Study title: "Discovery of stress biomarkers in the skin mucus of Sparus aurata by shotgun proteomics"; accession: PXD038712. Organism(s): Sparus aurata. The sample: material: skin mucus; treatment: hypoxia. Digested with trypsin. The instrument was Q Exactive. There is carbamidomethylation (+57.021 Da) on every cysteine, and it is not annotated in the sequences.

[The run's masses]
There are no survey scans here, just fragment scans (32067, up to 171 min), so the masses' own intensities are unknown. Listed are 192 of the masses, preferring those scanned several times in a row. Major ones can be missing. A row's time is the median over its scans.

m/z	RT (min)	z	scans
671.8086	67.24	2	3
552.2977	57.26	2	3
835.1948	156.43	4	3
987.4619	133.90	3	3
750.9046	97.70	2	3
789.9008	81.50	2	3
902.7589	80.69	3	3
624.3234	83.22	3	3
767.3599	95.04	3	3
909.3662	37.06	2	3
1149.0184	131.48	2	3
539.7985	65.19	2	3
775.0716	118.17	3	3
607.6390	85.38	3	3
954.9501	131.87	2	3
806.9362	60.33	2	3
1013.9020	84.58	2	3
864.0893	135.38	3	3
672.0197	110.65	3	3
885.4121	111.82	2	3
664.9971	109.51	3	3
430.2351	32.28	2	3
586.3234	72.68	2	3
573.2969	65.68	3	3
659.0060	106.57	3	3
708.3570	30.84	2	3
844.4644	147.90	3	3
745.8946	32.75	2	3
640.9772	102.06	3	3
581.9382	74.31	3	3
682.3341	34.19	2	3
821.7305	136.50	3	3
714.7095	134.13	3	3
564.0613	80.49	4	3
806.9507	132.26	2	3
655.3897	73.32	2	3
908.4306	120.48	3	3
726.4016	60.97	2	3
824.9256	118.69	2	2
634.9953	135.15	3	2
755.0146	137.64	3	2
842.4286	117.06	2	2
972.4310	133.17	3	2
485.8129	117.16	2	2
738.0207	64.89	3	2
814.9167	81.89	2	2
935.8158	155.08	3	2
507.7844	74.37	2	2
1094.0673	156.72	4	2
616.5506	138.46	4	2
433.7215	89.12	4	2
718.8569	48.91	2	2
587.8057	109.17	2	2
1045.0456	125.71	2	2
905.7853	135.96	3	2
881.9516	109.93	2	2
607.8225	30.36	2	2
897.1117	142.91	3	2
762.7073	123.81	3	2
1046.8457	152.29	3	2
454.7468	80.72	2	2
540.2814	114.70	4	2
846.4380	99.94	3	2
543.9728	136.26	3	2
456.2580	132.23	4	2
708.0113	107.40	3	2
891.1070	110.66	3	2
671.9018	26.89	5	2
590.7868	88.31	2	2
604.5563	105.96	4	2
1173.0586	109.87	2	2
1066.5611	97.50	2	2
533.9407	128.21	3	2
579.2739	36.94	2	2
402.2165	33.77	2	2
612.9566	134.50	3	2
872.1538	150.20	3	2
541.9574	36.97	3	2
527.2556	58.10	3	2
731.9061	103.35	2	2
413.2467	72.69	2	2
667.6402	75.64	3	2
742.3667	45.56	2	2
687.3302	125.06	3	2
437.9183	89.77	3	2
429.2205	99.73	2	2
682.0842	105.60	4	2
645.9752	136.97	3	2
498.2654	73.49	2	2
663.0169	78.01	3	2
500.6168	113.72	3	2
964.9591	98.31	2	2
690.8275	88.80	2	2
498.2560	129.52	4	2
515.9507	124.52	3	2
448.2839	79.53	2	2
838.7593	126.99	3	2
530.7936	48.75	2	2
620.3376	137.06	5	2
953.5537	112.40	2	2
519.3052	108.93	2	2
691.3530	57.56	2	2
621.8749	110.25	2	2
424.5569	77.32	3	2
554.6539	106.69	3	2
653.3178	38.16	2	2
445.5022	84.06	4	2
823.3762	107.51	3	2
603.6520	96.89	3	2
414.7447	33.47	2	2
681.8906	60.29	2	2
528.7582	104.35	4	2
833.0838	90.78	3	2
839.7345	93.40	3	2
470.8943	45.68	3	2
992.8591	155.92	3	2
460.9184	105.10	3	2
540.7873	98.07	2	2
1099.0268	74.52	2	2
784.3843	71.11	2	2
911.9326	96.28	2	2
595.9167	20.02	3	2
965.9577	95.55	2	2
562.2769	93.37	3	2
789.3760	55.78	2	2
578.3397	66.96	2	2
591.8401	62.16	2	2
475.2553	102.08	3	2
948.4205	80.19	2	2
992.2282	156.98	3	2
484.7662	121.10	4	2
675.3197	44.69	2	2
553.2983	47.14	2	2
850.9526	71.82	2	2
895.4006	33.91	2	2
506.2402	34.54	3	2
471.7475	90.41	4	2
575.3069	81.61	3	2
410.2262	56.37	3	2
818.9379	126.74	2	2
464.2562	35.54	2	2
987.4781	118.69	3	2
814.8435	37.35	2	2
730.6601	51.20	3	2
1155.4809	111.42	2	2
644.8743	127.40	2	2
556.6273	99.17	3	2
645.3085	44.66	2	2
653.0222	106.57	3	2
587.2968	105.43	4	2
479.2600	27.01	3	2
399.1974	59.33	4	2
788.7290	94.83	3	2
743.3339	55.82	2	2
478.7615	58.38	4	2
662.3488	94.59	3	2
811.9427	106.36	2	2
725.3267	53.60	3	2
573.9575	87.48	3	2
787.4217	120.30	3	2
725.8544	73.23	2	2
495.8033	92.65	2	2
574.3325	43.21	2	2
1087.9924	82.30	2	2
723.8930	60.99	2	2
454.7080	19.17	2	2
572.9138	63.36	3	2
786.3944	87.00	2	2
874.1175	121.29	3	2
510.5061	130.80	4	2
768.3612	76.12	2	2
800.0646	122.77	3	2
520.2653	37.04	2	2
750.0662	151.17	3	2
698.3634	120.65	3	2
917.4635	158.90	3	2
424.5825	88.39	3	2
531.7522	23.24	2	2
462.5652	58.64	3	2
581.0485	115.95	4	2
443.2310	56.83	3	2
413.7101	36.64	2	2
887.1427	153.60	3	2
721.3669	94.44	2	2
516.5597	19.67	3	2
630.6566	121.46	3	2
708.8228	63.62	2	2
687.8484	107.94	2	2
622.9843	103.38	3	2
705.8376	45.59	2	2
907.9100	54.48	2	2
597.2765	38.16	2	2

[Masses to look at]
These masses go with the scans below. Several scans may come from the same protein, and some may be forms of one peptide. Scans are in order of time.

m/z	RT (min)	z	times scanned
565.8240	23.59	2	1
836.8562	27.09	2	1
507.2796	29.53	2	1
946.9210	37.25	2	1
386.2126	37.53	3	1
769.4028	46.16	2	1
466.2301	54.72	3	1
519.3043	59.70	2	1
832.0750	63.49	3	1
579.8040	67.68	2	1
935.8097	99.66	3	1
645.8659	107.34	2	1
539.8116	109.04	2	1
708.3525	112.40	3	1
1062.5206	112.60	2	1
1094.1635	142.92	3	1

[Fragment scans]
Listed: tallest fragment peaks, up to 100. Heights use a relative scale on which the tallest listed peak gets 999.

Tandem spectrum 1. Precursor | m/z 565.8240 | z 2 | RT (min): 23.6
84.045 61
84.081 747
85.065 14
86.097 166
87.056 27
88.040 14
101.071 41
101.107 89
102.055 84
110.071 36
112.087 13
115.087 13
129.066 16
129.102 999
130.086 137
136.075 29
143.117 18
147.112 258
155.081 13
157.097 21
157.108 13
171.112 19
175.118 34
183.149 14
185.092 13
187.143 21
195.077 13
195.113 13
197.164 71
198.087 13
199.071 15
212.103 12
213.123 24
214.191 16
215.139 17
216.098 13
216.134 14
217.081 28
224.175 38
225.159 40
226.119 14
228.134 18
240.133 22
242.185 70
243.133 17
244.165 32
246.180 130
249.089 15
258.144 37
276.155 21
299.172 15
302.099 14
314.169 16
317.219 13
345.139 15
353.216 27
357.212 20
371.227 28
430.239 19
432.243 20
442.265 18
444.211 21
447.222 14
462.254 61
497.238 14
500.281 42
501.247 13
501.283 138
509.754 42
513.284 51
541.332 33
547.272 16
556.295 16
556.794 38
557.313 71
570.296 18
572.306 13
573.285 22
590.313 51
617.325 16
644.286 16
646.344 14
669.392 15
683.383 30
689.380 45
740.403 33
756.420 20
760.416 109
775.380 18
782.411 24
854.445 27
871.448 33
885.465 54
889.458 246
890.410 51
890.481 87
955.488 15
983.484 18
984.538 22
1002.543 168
Candidate sequences:
#1 KLEAVQSEVK - confident
Ions assigned:
129.102,y1-H2O
84.081,Imm-K-NH3
147.112,y1
889.458,y8
1002.543,y9
86.097,Imm-L/I
130.086,y1-NH3
246.180,y2
760.416,y7
101.107,a1
102.055,Imm-E
557.313,prec-NH3 2+
242.185,b2
84.045,Imm-E-H2O
462.254,y4
885.465,b8
590.313,y5
689.380,y6
101.071,Imm-Q
225.159,b2-NH3
224.175,b2-H2O
871.448,y8-H2O
541.332,b5
371.227,b3
353.216,b3-H2O
984.538,b9
573.285,y5-NH3
357.212,y3-H2O
756.420,b7
442.265,b4
314.169,internal LEA
214.191,a2
345.139,internal QSE
669.392,b6
299.172,internal AVQ
572.306,y5-H2O
Likely also present: LKDEVDDAVK, 2+, precursor 566.30. Ions: y3 317.219, y4 432.243, y5 547.272, y7 775.380, y8 890.410

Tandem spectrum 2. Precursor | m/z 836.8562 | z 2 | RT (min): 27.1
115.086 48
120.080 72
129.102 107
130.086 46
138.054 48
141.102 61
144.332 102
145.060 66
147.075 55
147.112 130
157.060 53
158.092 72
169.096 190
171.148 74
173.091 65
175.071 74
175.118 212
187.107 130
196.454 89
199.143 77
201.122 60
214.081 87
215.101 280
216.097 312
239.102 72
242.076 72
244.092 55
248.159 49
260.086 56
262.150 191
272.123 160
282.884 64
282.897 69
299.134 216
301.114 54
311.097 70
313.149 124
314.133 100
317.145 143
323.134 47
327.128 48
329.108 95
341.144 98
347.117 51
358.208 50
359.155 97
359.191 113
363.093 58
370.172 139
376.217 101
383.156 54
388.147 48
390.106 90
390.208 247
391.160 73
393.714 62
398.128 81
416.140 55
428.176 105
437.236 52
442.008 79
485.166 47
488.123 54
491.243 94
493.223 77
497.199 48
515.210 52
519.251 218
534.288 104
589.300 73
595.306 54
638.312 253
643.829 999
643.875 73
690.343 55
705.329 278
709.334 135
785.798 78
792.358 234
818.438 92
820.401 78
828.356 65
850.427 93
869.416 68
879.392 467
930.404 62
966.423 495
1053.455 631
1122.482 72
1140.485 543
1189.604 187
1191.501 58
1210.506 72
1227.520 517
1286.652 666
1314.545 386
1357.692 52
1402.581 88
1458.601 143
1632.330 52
Candidate sequences:
#1 VDGSSSSSSSSWEQSR - confident
Ions assigned:
1053.455,y9
1140.485,y10
1227.520,y11
966.423,y8
879.392,y7
1314.545,y12
216.097,internal QS
215.101,b2
705.329,y5
390.208,y3
792.358,y6
519.251,y4
175.118,y1
262.150,y2
272.123,b3
1458.601,y14
187.107,a2
428.176,b5-H2O
341.144,b4-H2O
359.155,b4
175.071,internal SS
1122.482,y10-H2O
158.092,y1-NH3
242.076,internal DGS-H2O
145.060,internal GS
260.086,internal DGS
147.075,internal SS-CO
157.060,internal SS-H2O
515.210,b6-H2O
347.117,internal DGSS

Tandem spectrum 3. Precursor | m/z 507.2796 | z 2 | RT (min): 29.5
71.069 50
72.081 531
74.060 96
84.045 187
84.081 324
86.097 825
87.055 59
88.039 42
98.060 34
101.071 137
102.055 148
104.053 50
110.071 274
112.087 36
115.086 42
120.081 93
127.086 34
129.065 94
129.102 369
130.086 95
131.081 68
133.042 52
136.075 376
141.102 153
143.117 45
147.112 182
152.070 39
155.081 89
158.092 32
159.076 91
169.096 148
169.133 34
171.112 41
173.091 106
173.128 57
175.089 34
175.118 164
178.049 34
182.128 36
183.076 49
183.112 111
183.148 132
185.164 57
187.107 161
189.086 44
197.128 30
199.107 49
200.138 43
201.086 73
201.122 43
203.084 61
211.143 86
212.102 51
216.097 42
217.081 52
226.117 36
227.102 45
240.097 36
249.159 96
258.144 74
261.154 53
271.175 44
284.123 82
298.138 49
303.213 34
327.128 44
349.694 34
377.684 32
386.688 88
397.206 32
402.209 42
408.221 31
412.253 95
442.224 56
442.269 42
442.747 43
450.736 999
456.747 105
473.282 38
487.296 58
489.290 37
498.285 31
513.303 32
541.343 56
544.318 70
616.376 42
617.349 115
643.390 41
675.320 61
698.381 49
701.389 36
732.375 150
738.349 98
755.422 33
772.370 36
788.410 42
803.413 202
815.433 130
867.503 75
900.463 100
Candidate sequences:
#1 LPADQWRK - confident
Ions assigned:
450.736,y7 2+
86.097,Imm-L/I
129.102,y1-H2O
84.081,Imm-K-NH3
803.413,y6
84.045,Imm-Q-NH3
147.112,y1
732.375,y5
101.071,Imm-Q
183.148,a2
617.349,y4
900.463,y7
130.086,y1-NH3
211.143,b2
284.123,internal PAD
442.224,y7-NH3 2+
88.039,Imm-D
402.209,y6 2+
489.290,y3
112.087,Imm-R-NH3
303.213,y2
397.206,b4

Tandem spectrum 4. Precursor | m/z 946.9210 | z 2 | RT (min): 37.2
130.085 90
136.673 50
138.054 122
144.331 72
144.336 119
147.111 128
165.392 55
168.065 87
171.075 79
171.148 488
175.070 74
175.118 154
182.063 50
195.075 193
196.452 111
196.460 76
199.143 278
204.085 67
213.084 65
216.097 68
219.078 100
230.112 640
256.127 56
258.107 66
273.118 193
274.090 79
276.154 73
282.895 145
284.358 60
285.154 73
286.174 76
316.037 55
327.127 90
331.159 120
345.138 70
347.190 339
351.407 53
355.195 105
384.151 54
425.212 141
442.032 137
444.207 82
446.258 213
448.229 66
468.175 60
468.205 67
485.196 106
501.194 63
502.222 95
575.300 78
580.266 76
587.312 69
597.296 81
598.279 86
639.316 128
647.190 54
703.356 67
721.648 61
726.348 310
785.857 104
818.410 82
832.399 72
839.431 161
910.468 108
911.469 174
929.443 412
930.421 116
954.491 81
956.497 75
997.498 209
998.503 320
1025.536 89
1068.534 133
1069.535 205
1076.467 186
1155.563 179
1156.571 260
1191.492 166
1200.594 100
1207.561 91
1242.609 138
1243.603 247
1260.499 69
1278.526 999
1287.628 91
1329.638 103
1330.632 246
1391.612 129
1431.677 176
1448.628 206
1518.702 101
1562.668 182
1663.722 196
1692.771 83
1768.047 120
Candidate sequences:
#1 TQTNGISDDEEQEVAEK - confident
Ions assigned:
1278.526,y11
230.112,b2
347.190,y3
446.258,y4
1448.628,y13
1663.722,y15
273.118,internal TNG
1076.467,y9
1562.668,y14
1191.492,y10
1391.612,y12
147.111,y1
331.159,b3
485.196,b5-NH3
502.222,b5
130.085,y1-NH3
598.279,b6-NH3
597.296,b6-H2O
575.300,y5
285.154,internal NGI
276.154,y2
832.399,y7
703.356,y6
213.084,b2-NH3

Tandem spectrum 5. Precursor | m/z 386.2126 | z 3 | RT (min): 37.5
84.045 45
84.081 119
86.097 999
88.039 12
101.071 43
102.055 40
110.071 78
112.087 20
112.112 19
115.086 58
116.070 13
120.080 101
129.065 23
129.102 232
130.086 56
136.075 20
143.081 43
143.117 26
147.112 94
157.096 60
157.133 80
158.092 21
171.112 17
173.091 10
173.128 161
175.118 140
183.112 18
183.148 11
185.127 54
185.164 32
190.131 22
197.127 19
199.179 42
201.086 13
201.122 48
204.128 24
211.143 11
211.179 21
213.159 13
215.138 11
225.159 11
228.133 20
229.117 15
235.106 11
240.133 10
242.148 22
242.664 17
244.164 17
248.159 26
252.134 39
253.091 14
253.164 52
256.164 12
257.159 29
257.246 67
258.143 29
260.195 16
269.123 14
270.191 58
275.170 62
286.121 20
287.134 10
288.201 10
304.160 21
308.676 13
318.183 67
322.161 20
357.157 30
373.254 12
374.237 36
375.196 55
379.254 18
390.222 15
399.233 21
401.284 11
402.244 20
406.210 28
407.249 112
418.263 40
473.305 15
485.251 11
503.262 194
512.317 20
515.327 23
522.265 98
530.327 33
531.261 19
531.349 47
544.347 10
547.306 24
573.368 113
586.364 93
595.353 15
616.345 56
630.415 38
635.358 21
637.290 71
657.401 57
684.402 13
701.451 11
Candidate sequences:
#1 LRHIDFAER - confident
Ions assigned:
86.097,Imm-L/I
175.118,y1
407.249,b3
120.080,Imm-F
522.265,y4
110.071,Imm-H
637.290,y5
318.183,b5 2+
270.191,b2
375.196,y3
253.164,b2-NH3
84.045,Imm-E-H2O
102.055,Imm-E
204.128,b3 2+
304.160,y2
635.358,b5
158.092,y1-NH3
112.087,Imm-R-NH3
379.254,a3
390.222,b3-NH3
88.039,Imm-D
287.134,y2-NH3

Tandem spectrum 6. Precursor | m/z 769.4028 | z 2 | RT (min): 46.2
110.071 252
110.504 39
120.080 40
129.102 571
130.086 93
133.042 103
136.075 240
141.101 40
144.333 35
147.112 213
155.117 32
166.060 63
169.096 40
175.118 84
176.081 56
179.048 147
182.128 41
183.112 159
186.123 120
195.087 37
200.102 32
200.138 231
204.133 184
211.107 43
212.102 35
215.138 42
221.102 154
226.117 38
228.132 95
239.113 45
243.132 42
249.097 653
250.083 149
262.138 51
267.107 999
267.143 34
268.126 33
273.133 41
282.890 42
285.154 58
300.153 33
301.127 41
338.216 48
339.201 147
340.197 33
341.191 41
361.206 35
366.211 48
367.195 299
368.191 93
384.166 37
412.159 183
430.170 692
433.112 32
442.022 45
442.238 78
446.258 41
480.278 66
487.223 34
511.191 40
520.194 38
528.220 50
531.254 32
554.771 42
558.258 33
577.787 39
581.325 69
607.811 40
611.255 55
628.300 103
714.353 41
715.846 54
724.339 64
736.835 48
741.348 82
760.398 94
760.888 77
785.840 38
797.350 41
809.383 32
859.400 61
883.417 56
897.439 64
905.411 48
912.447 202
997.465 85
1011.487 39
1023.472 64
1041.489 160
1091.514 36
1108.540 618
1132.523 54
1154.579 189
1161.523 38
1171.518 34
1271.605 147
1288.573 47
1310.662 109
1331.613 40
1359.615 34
Candidate sequences:
#1 QVGVLEGNLGETGHK - probable
Ions assigned:
129.102,y1-H2O
367.195,b4-NH3
110.071,Imm-H
200.138,a2
147.112,y1
912.447,y9
1154.579,y11
1041.489,y10
1310.662,y13
628.300,y6
228.132,b2
760.398,prec-H2O 2+
130.086,y1-NH3
442.238,y4
760.888,prec-NH3 2+
480.278,b5-NH3
1023.472,y10-H2O
285.154,b3
366.211,b4-H2O
211.107,b2-NH3
341.191,y3
577.787,y11 2+
267.143,b3-H2O
268.126,b3-NH3
300.153,internal LEG
Likely also present: EHYPNGVCTIYGK, 2+, precursor 769.36. Ions: y2 204.133, b2 267.107, b3 430.170, y5 581.325, b7 797.350, y8 897.439, y9 1011.487, y10 1108.540, b10 1171.518, y11 1271.605

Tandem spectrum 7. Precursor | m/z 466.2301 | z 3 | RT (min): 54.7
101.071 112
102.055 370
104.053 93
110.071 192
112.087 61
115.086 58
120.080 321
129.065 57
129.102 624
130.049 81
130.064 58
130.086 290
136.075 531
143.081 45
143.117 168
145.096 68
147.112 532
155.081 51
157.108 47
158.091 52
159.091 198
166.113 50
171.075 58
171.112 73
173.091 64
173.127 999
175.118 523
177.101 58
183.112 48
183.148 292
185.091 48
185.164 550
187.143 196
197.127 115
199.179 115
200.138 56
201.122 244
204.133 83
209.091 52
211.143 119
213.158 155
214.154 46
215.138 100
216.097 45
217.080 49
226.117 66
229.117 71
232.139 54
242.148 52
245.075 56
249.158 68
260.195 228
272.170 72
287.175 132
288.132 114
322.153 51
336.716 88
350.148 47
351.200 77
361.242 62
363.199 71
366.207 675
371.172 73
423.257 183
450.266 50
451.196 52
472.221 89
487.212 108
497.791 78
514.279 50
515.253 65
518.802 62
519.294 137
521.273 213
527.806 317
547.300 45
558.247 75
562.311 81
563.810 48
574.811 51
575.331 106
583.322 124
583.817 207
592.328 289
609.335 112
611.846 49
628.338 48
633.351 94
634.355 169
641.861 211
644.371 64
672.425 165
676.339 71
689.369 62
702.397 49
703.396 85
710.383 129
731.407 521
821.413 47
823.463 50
Candidate sequences:
#1 NKDEAETWYLK - confident
Ions assigned:
129.102,y1-H2O
147.112,y1
136.075,Imm-Y
102.055,Imm-E
130.086,y1-NH3
260.195,y2
159.091,Imm-W
423.257,y3
710.383,y5
609.335,y4
487.212,b4
558.247,b5
226.117,b2-NH3
171.075,b3-NH3 2+
821.413,y6-H2O

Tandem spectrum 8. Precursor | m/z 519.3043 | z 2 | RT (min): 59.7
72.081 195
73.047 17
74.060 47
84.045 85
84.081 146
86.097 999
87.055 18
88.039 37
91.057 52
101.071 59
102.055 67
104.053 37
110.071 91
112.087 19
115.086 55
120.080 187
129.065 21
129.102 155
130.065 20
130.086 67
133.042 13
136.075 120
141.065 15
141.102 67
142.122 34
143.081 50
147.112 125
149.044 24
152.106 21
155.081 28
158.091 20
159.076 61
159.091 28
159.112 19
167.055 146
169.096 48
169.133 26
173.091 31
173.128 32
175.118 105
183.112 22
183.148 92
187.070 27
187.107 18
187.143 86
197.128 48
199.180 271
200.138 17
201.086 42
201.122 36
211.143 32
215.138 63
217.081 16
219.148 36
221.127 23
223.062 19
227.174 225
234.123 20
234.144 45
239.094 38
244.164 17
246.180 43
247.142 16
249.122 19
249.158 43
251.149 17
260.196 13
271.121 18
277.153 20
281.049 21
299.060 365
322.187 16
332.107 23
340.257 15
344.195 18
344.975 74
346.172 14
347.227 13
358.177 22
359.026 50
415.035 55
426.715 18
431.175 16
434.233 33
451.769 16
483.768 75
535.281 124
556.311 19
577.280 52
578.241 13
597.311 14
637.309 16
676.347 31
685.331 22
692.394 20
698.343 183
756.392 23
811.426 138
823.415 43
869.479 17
Candidate sequences:
#1 LLIYTASTR - confident
Ions assigned:
86.097,Imm-L/I
199.180,a2
227.174,b2
698.343,y6
811.426,y7
535.281,y5
136.075,Imm-Y
175.118,y1
74.060,Imm-T
434.233,y4
158.091,y1-NH3
112.087,Imm-R-NH3
340.257,b3
346.172,y3-NH3

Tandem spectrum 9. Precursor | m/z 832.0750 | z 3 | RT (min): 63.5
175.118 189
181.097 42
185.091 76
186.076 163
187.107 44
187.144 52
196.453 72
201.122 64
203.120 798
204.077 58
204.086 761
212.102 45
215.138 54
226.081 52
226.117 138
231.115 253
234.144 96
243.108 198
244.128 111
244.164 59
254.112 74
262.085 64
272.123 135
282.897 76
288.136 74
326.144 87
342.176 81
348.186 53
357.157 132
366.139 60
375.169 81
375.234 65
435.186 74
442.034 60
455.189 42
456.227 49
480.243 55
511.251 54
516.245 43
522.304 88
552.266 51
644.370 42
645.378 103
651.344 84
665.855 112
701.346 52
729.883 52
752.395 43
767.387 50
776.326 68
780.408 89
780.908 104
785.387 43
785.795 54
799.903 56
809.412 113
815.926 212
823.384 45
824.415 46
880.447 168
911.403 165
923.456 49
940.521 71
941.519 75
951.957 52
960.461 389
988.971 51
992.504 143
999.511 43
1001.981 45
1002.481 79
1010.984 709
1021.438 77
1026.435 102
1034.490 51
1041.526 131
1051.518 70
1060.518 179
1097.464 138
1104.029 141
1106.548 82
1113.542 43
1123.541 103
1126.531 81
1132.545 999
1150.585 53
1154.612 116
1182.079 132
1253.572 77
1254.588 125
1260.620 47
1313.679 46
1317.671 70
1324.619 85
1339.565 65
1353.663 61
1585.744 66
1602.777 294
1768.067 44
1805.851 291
Candidate sequences:
#1 MVGSVTCEATQGSQTPVSETLRR - confident
Ions assigned:
1132.545,y21 2+
203.120,a2
1010.984,y18 2+
960.461,y17 2+
231.115,b2
815.926,y15 2+
175.118,y1
1060.518,y19 2+
880.447,y16 2+
1104.029,y20 2+
226.117,internal VGS-H2O
357.157,b4-H2O
1182.079,y22 2+
665.855,y12 2+
244.128,internal VGS
780.908,y14 2+ iso1
1123.541,y21-H2O 2+
780.408,y14 2+
375.169,b4
1002.481,y18-NH3 2+
941.519,y8-NH3 iso1
288.136,b3
940.521,y8-NH3
1051.518,y19-H2O 2+
201.122,internal VT
262.085,internal TC
215.138,internal TL
951.957,y17-NH3 2+
729.883,y13 2+
187.144,internal TL-CO
456.227,b5-H2O
1313.679,y12-NH3
1001.981,y18-H2O 2+
187.107,internal SV

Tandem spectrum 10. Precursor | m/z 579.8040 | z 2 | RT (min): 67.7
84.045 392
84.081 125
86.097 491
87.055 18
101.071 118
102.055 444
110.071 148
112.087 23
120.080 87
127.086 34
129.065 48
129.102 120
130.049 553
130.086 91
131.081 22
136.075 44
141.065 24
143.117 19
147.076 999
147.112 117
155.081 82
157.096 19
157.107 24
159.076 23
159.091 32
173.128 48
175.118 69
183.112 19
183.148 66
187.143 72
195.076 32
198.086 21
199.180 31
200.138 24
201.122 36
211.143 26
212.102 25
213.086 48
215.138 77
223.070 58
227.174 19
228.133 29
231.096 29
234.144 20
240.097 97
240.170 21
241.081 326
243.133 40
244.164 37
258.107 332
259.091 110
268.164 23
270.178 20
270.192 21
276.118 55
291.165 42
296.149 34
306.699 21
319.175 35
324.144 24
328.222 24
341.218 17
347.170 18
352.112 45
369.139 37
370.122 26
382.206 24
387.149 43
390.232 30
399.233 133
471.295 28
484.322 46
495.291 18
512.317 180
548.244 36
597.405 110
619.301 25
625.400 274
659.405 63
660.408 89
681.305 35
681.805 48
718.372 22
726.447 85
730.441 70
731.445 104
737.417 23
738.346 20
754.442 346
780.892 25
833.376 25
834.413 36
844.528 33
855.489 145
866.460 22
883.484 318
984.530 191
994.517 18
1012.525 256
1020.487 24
Candidate sequences:
#1 RLEILEEEQ - confident
Ions assigned:
147.076,y1
130.049,y1-NH3
86.097,Imm-L/I
102.055,Imm-E
84.045,Imm-E-H2O
754.442,b6
258.107,y2-H2O
883.484,b7
625.400,b5
1012.525,b8
984.530,a8
512.317,b4
855.489,a7
399.233,b3
101.071,Imm-Q
597.405,a5
259.091,y2-NH3
726.447,a6
215.138,internal LE-CO
276.118,y2
129.065,y1-H2O
484.322,a4
387.149,y3-H2O
243.133,internal LE
199.180,internal IL-CO
382.206,b3-NH3
112.087,Imm-R-NH3
737.417,b6-NH3
866.460,b7-NH3
270.192,b2
227.174,internal IL
495.291,b4-NH3
994.517,b8-H2O
Likely also present: GTGPIAGVIVGSK, 2+, precursor 578.34. Ions: y1 147.112, b2 159.076, y2 234.144, y3 291.165, y4 390.232, y7 659.405, y8 730.441

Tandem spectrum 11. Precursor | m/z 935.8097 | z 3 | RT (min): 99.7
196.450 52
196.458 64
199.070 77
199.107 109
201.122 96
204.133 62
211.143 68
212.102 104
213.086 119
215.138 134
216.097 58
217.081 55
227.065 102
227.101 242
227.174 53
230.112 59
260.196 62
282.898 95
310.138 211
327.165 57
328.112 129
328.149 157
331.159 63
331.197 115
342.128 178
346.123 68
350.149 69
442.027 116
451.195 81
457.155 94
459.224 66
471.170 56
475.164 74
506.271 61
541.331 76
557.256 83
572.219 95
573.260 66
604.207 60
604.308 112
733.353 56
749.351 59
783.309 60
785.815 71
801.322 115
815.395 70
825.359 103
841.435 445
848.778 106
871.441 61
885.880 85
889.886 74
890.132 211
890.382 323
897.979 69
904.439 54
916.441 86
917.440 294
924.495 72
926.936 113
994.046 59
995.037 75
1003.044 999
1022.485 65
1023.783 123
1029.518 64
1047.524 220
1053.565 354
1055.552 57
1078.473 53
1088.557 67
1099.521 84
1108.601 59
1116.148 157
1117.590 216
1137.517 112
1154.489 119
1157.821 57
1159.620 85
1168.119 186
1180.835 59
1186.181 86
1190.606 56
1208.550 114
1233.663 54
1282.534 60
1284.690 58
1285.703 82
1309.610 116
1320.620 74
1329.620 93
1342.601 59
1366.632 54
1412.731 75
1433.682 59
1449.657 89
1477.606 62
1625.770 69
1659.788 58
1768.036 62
Candidate sequences:
#1 [+42.0106]-SDPETQTPLIGGRPAINVPAAQGGSSSR - probable
Ions assigned:
1003.044,y21 2+
841.435,y18 2+
1053.565,y22 2+
917.440,y10
1117.590,y23 2+
310.138,internal PET-H2O
1168.119,y24 2+
342.128,b3
328.149,internal PET
801.322,b7
227.065,b2-H2O
572.219,b5
1159.620,y24-NH3 2+
557.256,internal PETQT
897.979,y19 2+
459.224,y10 2+
331.159,internal TQT
783.309,b7-H2O
994.046,y21-H2O 2+
749.351,y8
1108.601,y23-H2O 2+
1055.552,b21-H2O 2+
327.165,internal QTP
471.170,b4
217.081,a2

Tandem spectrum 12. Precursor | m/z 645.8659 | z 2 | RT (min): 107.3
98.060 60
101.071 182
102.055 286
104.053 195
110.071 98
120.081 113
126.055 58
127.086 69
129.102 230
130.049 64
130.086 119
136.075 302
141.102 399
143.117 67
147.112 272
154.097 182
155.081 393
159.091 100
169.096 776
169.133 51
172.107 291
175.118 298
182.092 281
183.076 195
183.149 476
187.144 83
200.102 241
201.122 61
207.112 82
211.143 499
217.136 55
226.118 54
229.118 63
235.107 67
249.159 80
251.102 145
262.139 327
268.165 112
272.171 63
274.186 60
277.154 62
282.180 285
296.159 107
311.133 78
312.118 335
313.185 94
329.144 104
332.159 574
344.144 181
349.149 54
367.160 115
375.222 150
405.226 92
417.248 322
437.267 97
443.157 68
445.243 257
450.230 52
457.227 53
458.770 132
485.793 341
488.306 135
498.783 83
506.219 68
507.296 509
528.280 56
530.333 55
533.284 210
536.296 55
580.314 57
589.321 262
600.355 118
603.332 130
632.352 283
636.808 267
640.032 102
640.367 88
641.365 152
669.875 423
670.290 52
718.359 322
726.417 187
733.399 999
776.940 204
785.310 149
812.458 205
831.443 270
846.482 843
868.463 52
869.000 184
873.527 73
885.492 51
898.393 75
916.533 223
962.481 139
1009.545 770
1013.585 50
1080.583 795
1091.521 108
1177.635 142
Candidate sequences:
#1 LPAYLTVQMVR - confident
Ions assigned:
733.399,y6
846.482,y7
1080.583,y9
1009.545,y8
332.159,internal PAY
211.143,b2
183.149,a2
417.248,a4
136.075,Imm-Y
175.118,y1
282.180,b3
632.352,y5
589.321,y10 2+
445.243,b4
533.284,y4
104.053,Imm-M
101.071,Imm-Q
641.365,b6-H2O
1177.635,y10
405.226,y3
274.186,y2
580.314,y10-H2O 2+

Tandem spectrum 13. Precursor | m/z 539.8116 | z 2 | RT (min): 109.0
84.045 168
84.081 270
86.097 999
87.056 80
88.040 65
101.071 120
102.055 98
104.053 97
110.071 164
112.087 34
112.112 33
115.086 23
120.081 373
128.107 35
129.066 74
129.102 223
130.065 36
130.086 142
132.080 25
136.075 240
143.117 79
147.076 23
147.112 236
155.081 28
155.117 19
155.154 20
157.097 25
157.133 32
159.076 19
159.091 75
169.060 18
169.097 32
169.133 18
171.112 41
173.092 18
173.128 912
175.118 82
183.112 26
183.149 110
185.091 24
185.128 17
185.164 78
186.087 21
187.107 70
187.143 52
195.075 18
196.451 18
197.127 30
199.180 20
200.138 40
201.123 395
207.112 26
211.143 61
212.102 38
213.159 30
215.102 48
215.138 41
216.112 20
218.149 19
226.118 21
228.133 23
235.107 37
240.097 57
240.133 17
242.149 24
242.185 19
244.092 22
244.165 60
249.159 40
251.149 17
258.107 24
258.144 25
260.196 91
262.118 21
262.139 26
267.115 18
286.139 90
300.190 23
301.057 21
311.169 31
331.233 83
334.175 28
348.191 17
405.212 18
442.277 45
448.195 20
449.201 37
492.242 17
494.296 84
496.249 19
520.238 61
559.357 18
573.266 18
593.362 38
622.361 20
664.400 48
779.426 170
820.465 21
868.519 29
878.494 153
Candidate sequences:
#1 SLVDAVYALK - confident
Ions assigned:
86.097,Imm-L/I
173.128,a2
201.123,b2
84.081,Imm-K-NH3
136.075,Imm-Y
147.112,y1
129.102,y1-H2O
779.426,y7
878.494,y8
130.086,y1-NH3
260.196,y2
286.139,internal VDA
494.296,y4
331.233,y3
143.117,internal AV-CO
185.164,internal LV-CO
187.107,internal VD-CO
88.040,Imm-D
215.102,internal VD
664.400,y6
171.112,internal AV
593.362,y5
235.107,internal YA
449.201,internal DAVY
157.133,internal AL-CO
213.159,internal LV
334.175,internal AVY
183.112,b2-H2O
207.112,internal YA-CO
300.190,b3
242.185,y2-H2O
405.212,internal AVYA
348.191,internal YAL
185.128,internal AL

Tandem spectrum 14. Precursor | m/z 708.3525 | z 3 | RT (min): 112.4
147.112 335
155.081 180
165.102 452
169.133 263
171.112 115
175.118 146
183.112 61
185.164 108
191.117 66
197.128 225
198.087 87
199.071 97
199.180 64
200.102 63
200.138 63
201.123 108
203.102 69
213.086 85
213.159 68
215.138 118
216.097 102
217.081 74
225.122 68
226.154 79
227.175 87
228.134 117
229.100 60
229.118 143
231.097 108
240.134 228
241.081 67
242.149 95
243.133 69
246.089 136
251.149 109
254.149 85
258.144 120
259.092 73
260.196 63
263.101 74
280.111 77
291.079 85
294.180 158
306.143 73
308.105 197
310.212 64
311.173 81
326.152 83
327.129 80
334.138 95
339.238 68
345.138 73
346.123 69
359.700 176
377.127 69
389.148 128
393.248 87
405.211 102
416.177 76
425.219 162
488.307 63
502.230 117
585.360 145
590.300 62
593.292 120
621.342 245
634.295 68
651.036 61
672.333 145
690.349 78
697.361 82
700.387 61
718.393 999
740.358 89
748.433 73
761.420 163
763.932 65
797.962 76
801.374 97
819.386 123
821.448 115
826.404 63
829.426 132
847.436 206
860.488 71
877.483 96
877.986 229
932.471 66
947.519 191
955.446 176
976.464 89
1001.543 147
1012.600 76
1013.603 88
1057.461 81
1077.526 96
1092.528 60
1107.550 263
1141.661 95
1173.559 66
Candidate sequences:
#1 EKFDAVELNTEEPPMVFK - confident
Ions assigned:
718.393,y6
147.112,y1
621.342,y5
240.134,b2-H2O
197.128,y3 2+
847.436,y7
359.700,y6 2+
425.219,internal PPMV
294.180,y2
672.333,b6-H2O
829.426,y7-H2O
819.386,b7
258.144,b2
502.230,b4-H2O
405.211,b3
801.374,b7-H2O
1077.526,y9
334.138,internal FDA
393.248,y3
326.152,internal PPM
311.173,y5 2+
327.129,internal NTE-H2O
690.349,b6
345.138,internal NTE
932.471,b8
1173.559,y10-H2O
Likely also present: FCCSVCLDLLK, 2+, precursor 707.83. Ions: y2 260.196, b2 308.105, y4 488.307, y6 761.420, y7 860.488, y8 947.519, y9 1107.550

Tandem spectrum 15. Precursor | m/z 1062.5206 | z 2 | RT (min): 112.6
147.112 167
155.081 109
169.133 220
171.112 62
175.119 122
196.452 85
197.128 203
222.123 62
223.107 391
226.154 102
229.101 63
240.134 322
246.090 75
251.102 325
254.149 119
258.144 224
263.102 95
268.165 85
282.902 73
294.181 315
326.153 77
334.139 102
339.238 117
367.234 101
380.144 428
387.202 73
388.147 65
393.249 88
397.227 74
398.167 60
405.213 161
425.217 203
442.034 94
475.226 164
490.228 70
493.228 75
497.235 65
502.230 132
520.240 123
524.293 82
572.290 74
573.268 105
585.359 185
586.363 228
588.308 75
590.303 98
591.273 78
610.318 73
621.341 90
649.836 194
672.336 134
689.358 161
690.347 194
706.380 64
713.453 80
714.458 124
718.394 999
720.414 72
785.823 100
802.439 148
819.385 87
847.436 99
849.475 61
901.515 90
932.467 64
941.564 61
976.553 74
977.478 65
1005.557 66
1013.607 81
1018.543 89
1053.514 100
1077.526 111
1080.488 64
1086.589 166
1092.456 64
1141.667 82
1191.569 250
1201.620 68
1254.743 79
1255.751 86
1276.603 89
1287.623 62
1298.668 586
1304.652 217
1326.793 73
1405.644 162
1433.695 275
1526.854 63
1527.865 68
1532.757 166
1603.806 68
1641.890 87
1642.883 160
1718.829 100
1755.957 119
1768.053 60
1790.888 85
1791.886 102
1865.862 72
Candidate sequences:
#1 EKFDAVELNTEEPPMVFK selected as M+1 - confident
Ions assigned:
718.394,y6
240.134,b2-H2O
294.181,y2
1433.695,y12
1191.569,y10
258.144,b2
1304.652,y11
425.217,internal PPMV
690.347,b6
147.112,y1
1532.757,y13
1405.644,b12
405.213,b3
672.336,b6-H2O
502.230,b4-H2O
520.240,b4
1077.526,y9
573.268,b5-H2O
334.139,internal FDA
1718.829,y15
1053.514,prec-NH3 2+
847.436,y7
621.341,y5
1276.603,b11
393.249,y3
819.385,b7
524.293,y4
591.273,b5
326.153,internal PPM
572.290,internal PPMVF
387.202,b3-H2O
1603.806,y14
932.467,b8
1287.623,y11-NH3

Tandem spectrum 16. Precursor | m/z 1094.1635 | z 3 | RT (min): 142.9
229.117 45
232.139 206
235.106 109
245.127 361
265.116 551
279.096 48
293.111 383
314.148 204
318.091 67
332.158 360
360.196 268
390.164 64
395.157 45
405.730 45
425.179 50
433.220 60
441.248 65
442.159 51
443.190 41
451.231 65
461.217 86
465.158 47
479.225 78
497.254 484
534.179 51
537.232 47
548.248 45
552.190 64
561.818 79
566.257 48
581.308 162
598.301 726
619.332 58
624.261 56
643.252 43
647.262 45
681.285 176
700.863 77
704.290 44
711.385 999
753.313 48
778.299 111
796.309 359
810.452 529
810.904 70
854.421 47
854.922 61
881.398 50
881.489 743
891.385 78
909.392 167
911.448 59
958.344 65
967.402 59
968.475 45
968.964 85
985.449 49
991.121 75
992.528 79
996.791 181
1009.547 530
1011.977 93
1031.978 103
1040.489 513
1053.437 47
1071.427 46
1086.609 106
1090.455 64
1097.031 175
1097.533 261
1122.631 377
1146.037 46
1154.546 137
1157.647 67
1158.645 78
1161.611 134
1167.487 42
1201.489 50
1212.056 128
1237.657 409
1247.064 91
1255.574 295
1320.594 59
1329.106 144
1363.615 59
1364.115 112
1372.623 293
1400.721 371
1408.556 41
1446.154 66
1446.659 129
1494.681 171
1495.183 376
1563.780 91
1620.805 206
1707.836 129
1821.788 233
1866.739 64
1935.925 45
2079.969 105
Candidate sequences:
#1 YEPFSFSDDIGSNNSGYYDLQAVLTHQGR - confident
Ions assigned:
711.385,y6
881.489,y8
598.301,y5
265.116,a2
1009.547,y9
810.452,y7
1040.489,y19 2+
497.254,y4
1237.657,y11
293.111,b2
1122.631,y10
1495.183,y27 2+ iso1
1400.721,y12
245.127,internal PF
332.158,internal PFS
1255.574,y23 2+
1372.623,y25 2+
360.196,y3
1097.533,y20 2+ iso1
1620.805,y14
232.139,y2
314.148,internal PFS-H2O
996.791,y27 3+
681.285,internal PFSFSD
1097.031,y20 2+
1494.681,y27 2+
1329.106,y24 2+
1154.546,y21 2+
1446.659,y26 2+ iso1
1707.836,y15
1212.056,y22 2+
1364.115,y25-NH3 2+
235.106,internal FS
2079.969,y19
1031.978,y19-NH3 2+
1011.977,y18 2+
1247.064,y23-NH3 2+
1563.780,y13
992.528,y9-NH3
561.818,y10 2+
479.225,internal PFSF
700.863,y12 2+
810.904,y14 2+
318.091,internal SDD
1446.154,y26 2+
441.248,y8 2+
390.164,b3
854.922,y15 2+ iso1
1363.615,y25-H2O 2+
1320.594,y24-NH3 2+
911.448,y16 2+
619.332,y11 2+
624.261,b5
442.159,internal YYD
1201.489,b10
566.257,internal PFSFS
279.096,internal YD
753.313,b6-H2O
854.421,y15 2+
537.232,b4
465.158,internal FSDD
1146.037,y21-NH3 2+
405.730,y7 2+
1935.925,y17
229.117,internal DI

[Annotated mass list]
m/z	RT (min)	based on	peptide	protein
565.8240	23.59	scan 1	KLEAVQSEVK	krt1-c5 (or a close relative)
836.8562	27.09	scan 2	VDGSSSSSSSSWEQSR	a variant or close relative of Ig-like domain-containing protein (A0A671TI55)
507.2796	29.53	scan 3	LPADQWRK	Ig-like domain-containing protein (A0A671TI55)
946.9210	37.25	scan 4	TQTNGISDDEEQEVAEK	USP11
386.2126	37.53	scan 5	LRHIDFAER	RPL8
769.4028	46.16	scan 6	QVGVLEGNLGETGHK	krt1-c5 (or a close relative)
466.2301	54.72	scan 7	NKDEAETWYLK	krt1-c5 (or a close relative)
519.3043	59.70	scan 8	LLIYTASTR	Ig-like domain-containing protein (A0A671TI55)
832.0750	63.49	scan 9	MVGSVTCEATQGSQTPVSETLRR	a variant or close relative of Ig-like domain-containing protein (A0A671TI55)
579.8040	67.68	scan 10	RLEILEEEQ	USP14
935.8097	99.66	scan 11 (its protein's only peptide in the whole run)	[+42.0106]-SDPETQTPLIGGRPAINVPAAQGGSSSR	iclp (rests on one peptide)
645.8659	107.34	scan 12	LPAYLTVQMVR	USP14
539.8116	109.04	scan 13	SLVDAVYALK	ARHGEF6
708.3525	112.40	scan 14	EKFDAVELNTEEPPMVFK	USP14
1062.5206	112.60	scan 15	EKFDAVELNTEEPPMVFK selected as M+1	USP14
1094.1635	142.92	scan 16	YEPFSFSDDIGSNNSGYYDLQAVLTHQGR	USP14

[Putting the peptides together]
- Scans 1, 6 and 7: 3 peptides of Keratin, type 1, gene c5 (krt1-c5, A0A671YCE0). These scans cover residues 253-273 and 306-320 of its 426 residues.
- Scans 2, 3, 8 and 9: 4 peptides of Ig-like domain-containing protein (A0A671TI55) or of its close relatives.
- Scans 10, 12, 14, 15 and 16: 4 peptides of Ubiquitin carboxyl-terminal hydrolase (USP14, A0A671Y160). These scans cover residues 13-30, 319-329, 400-428 and 483-491 of its 491 residues.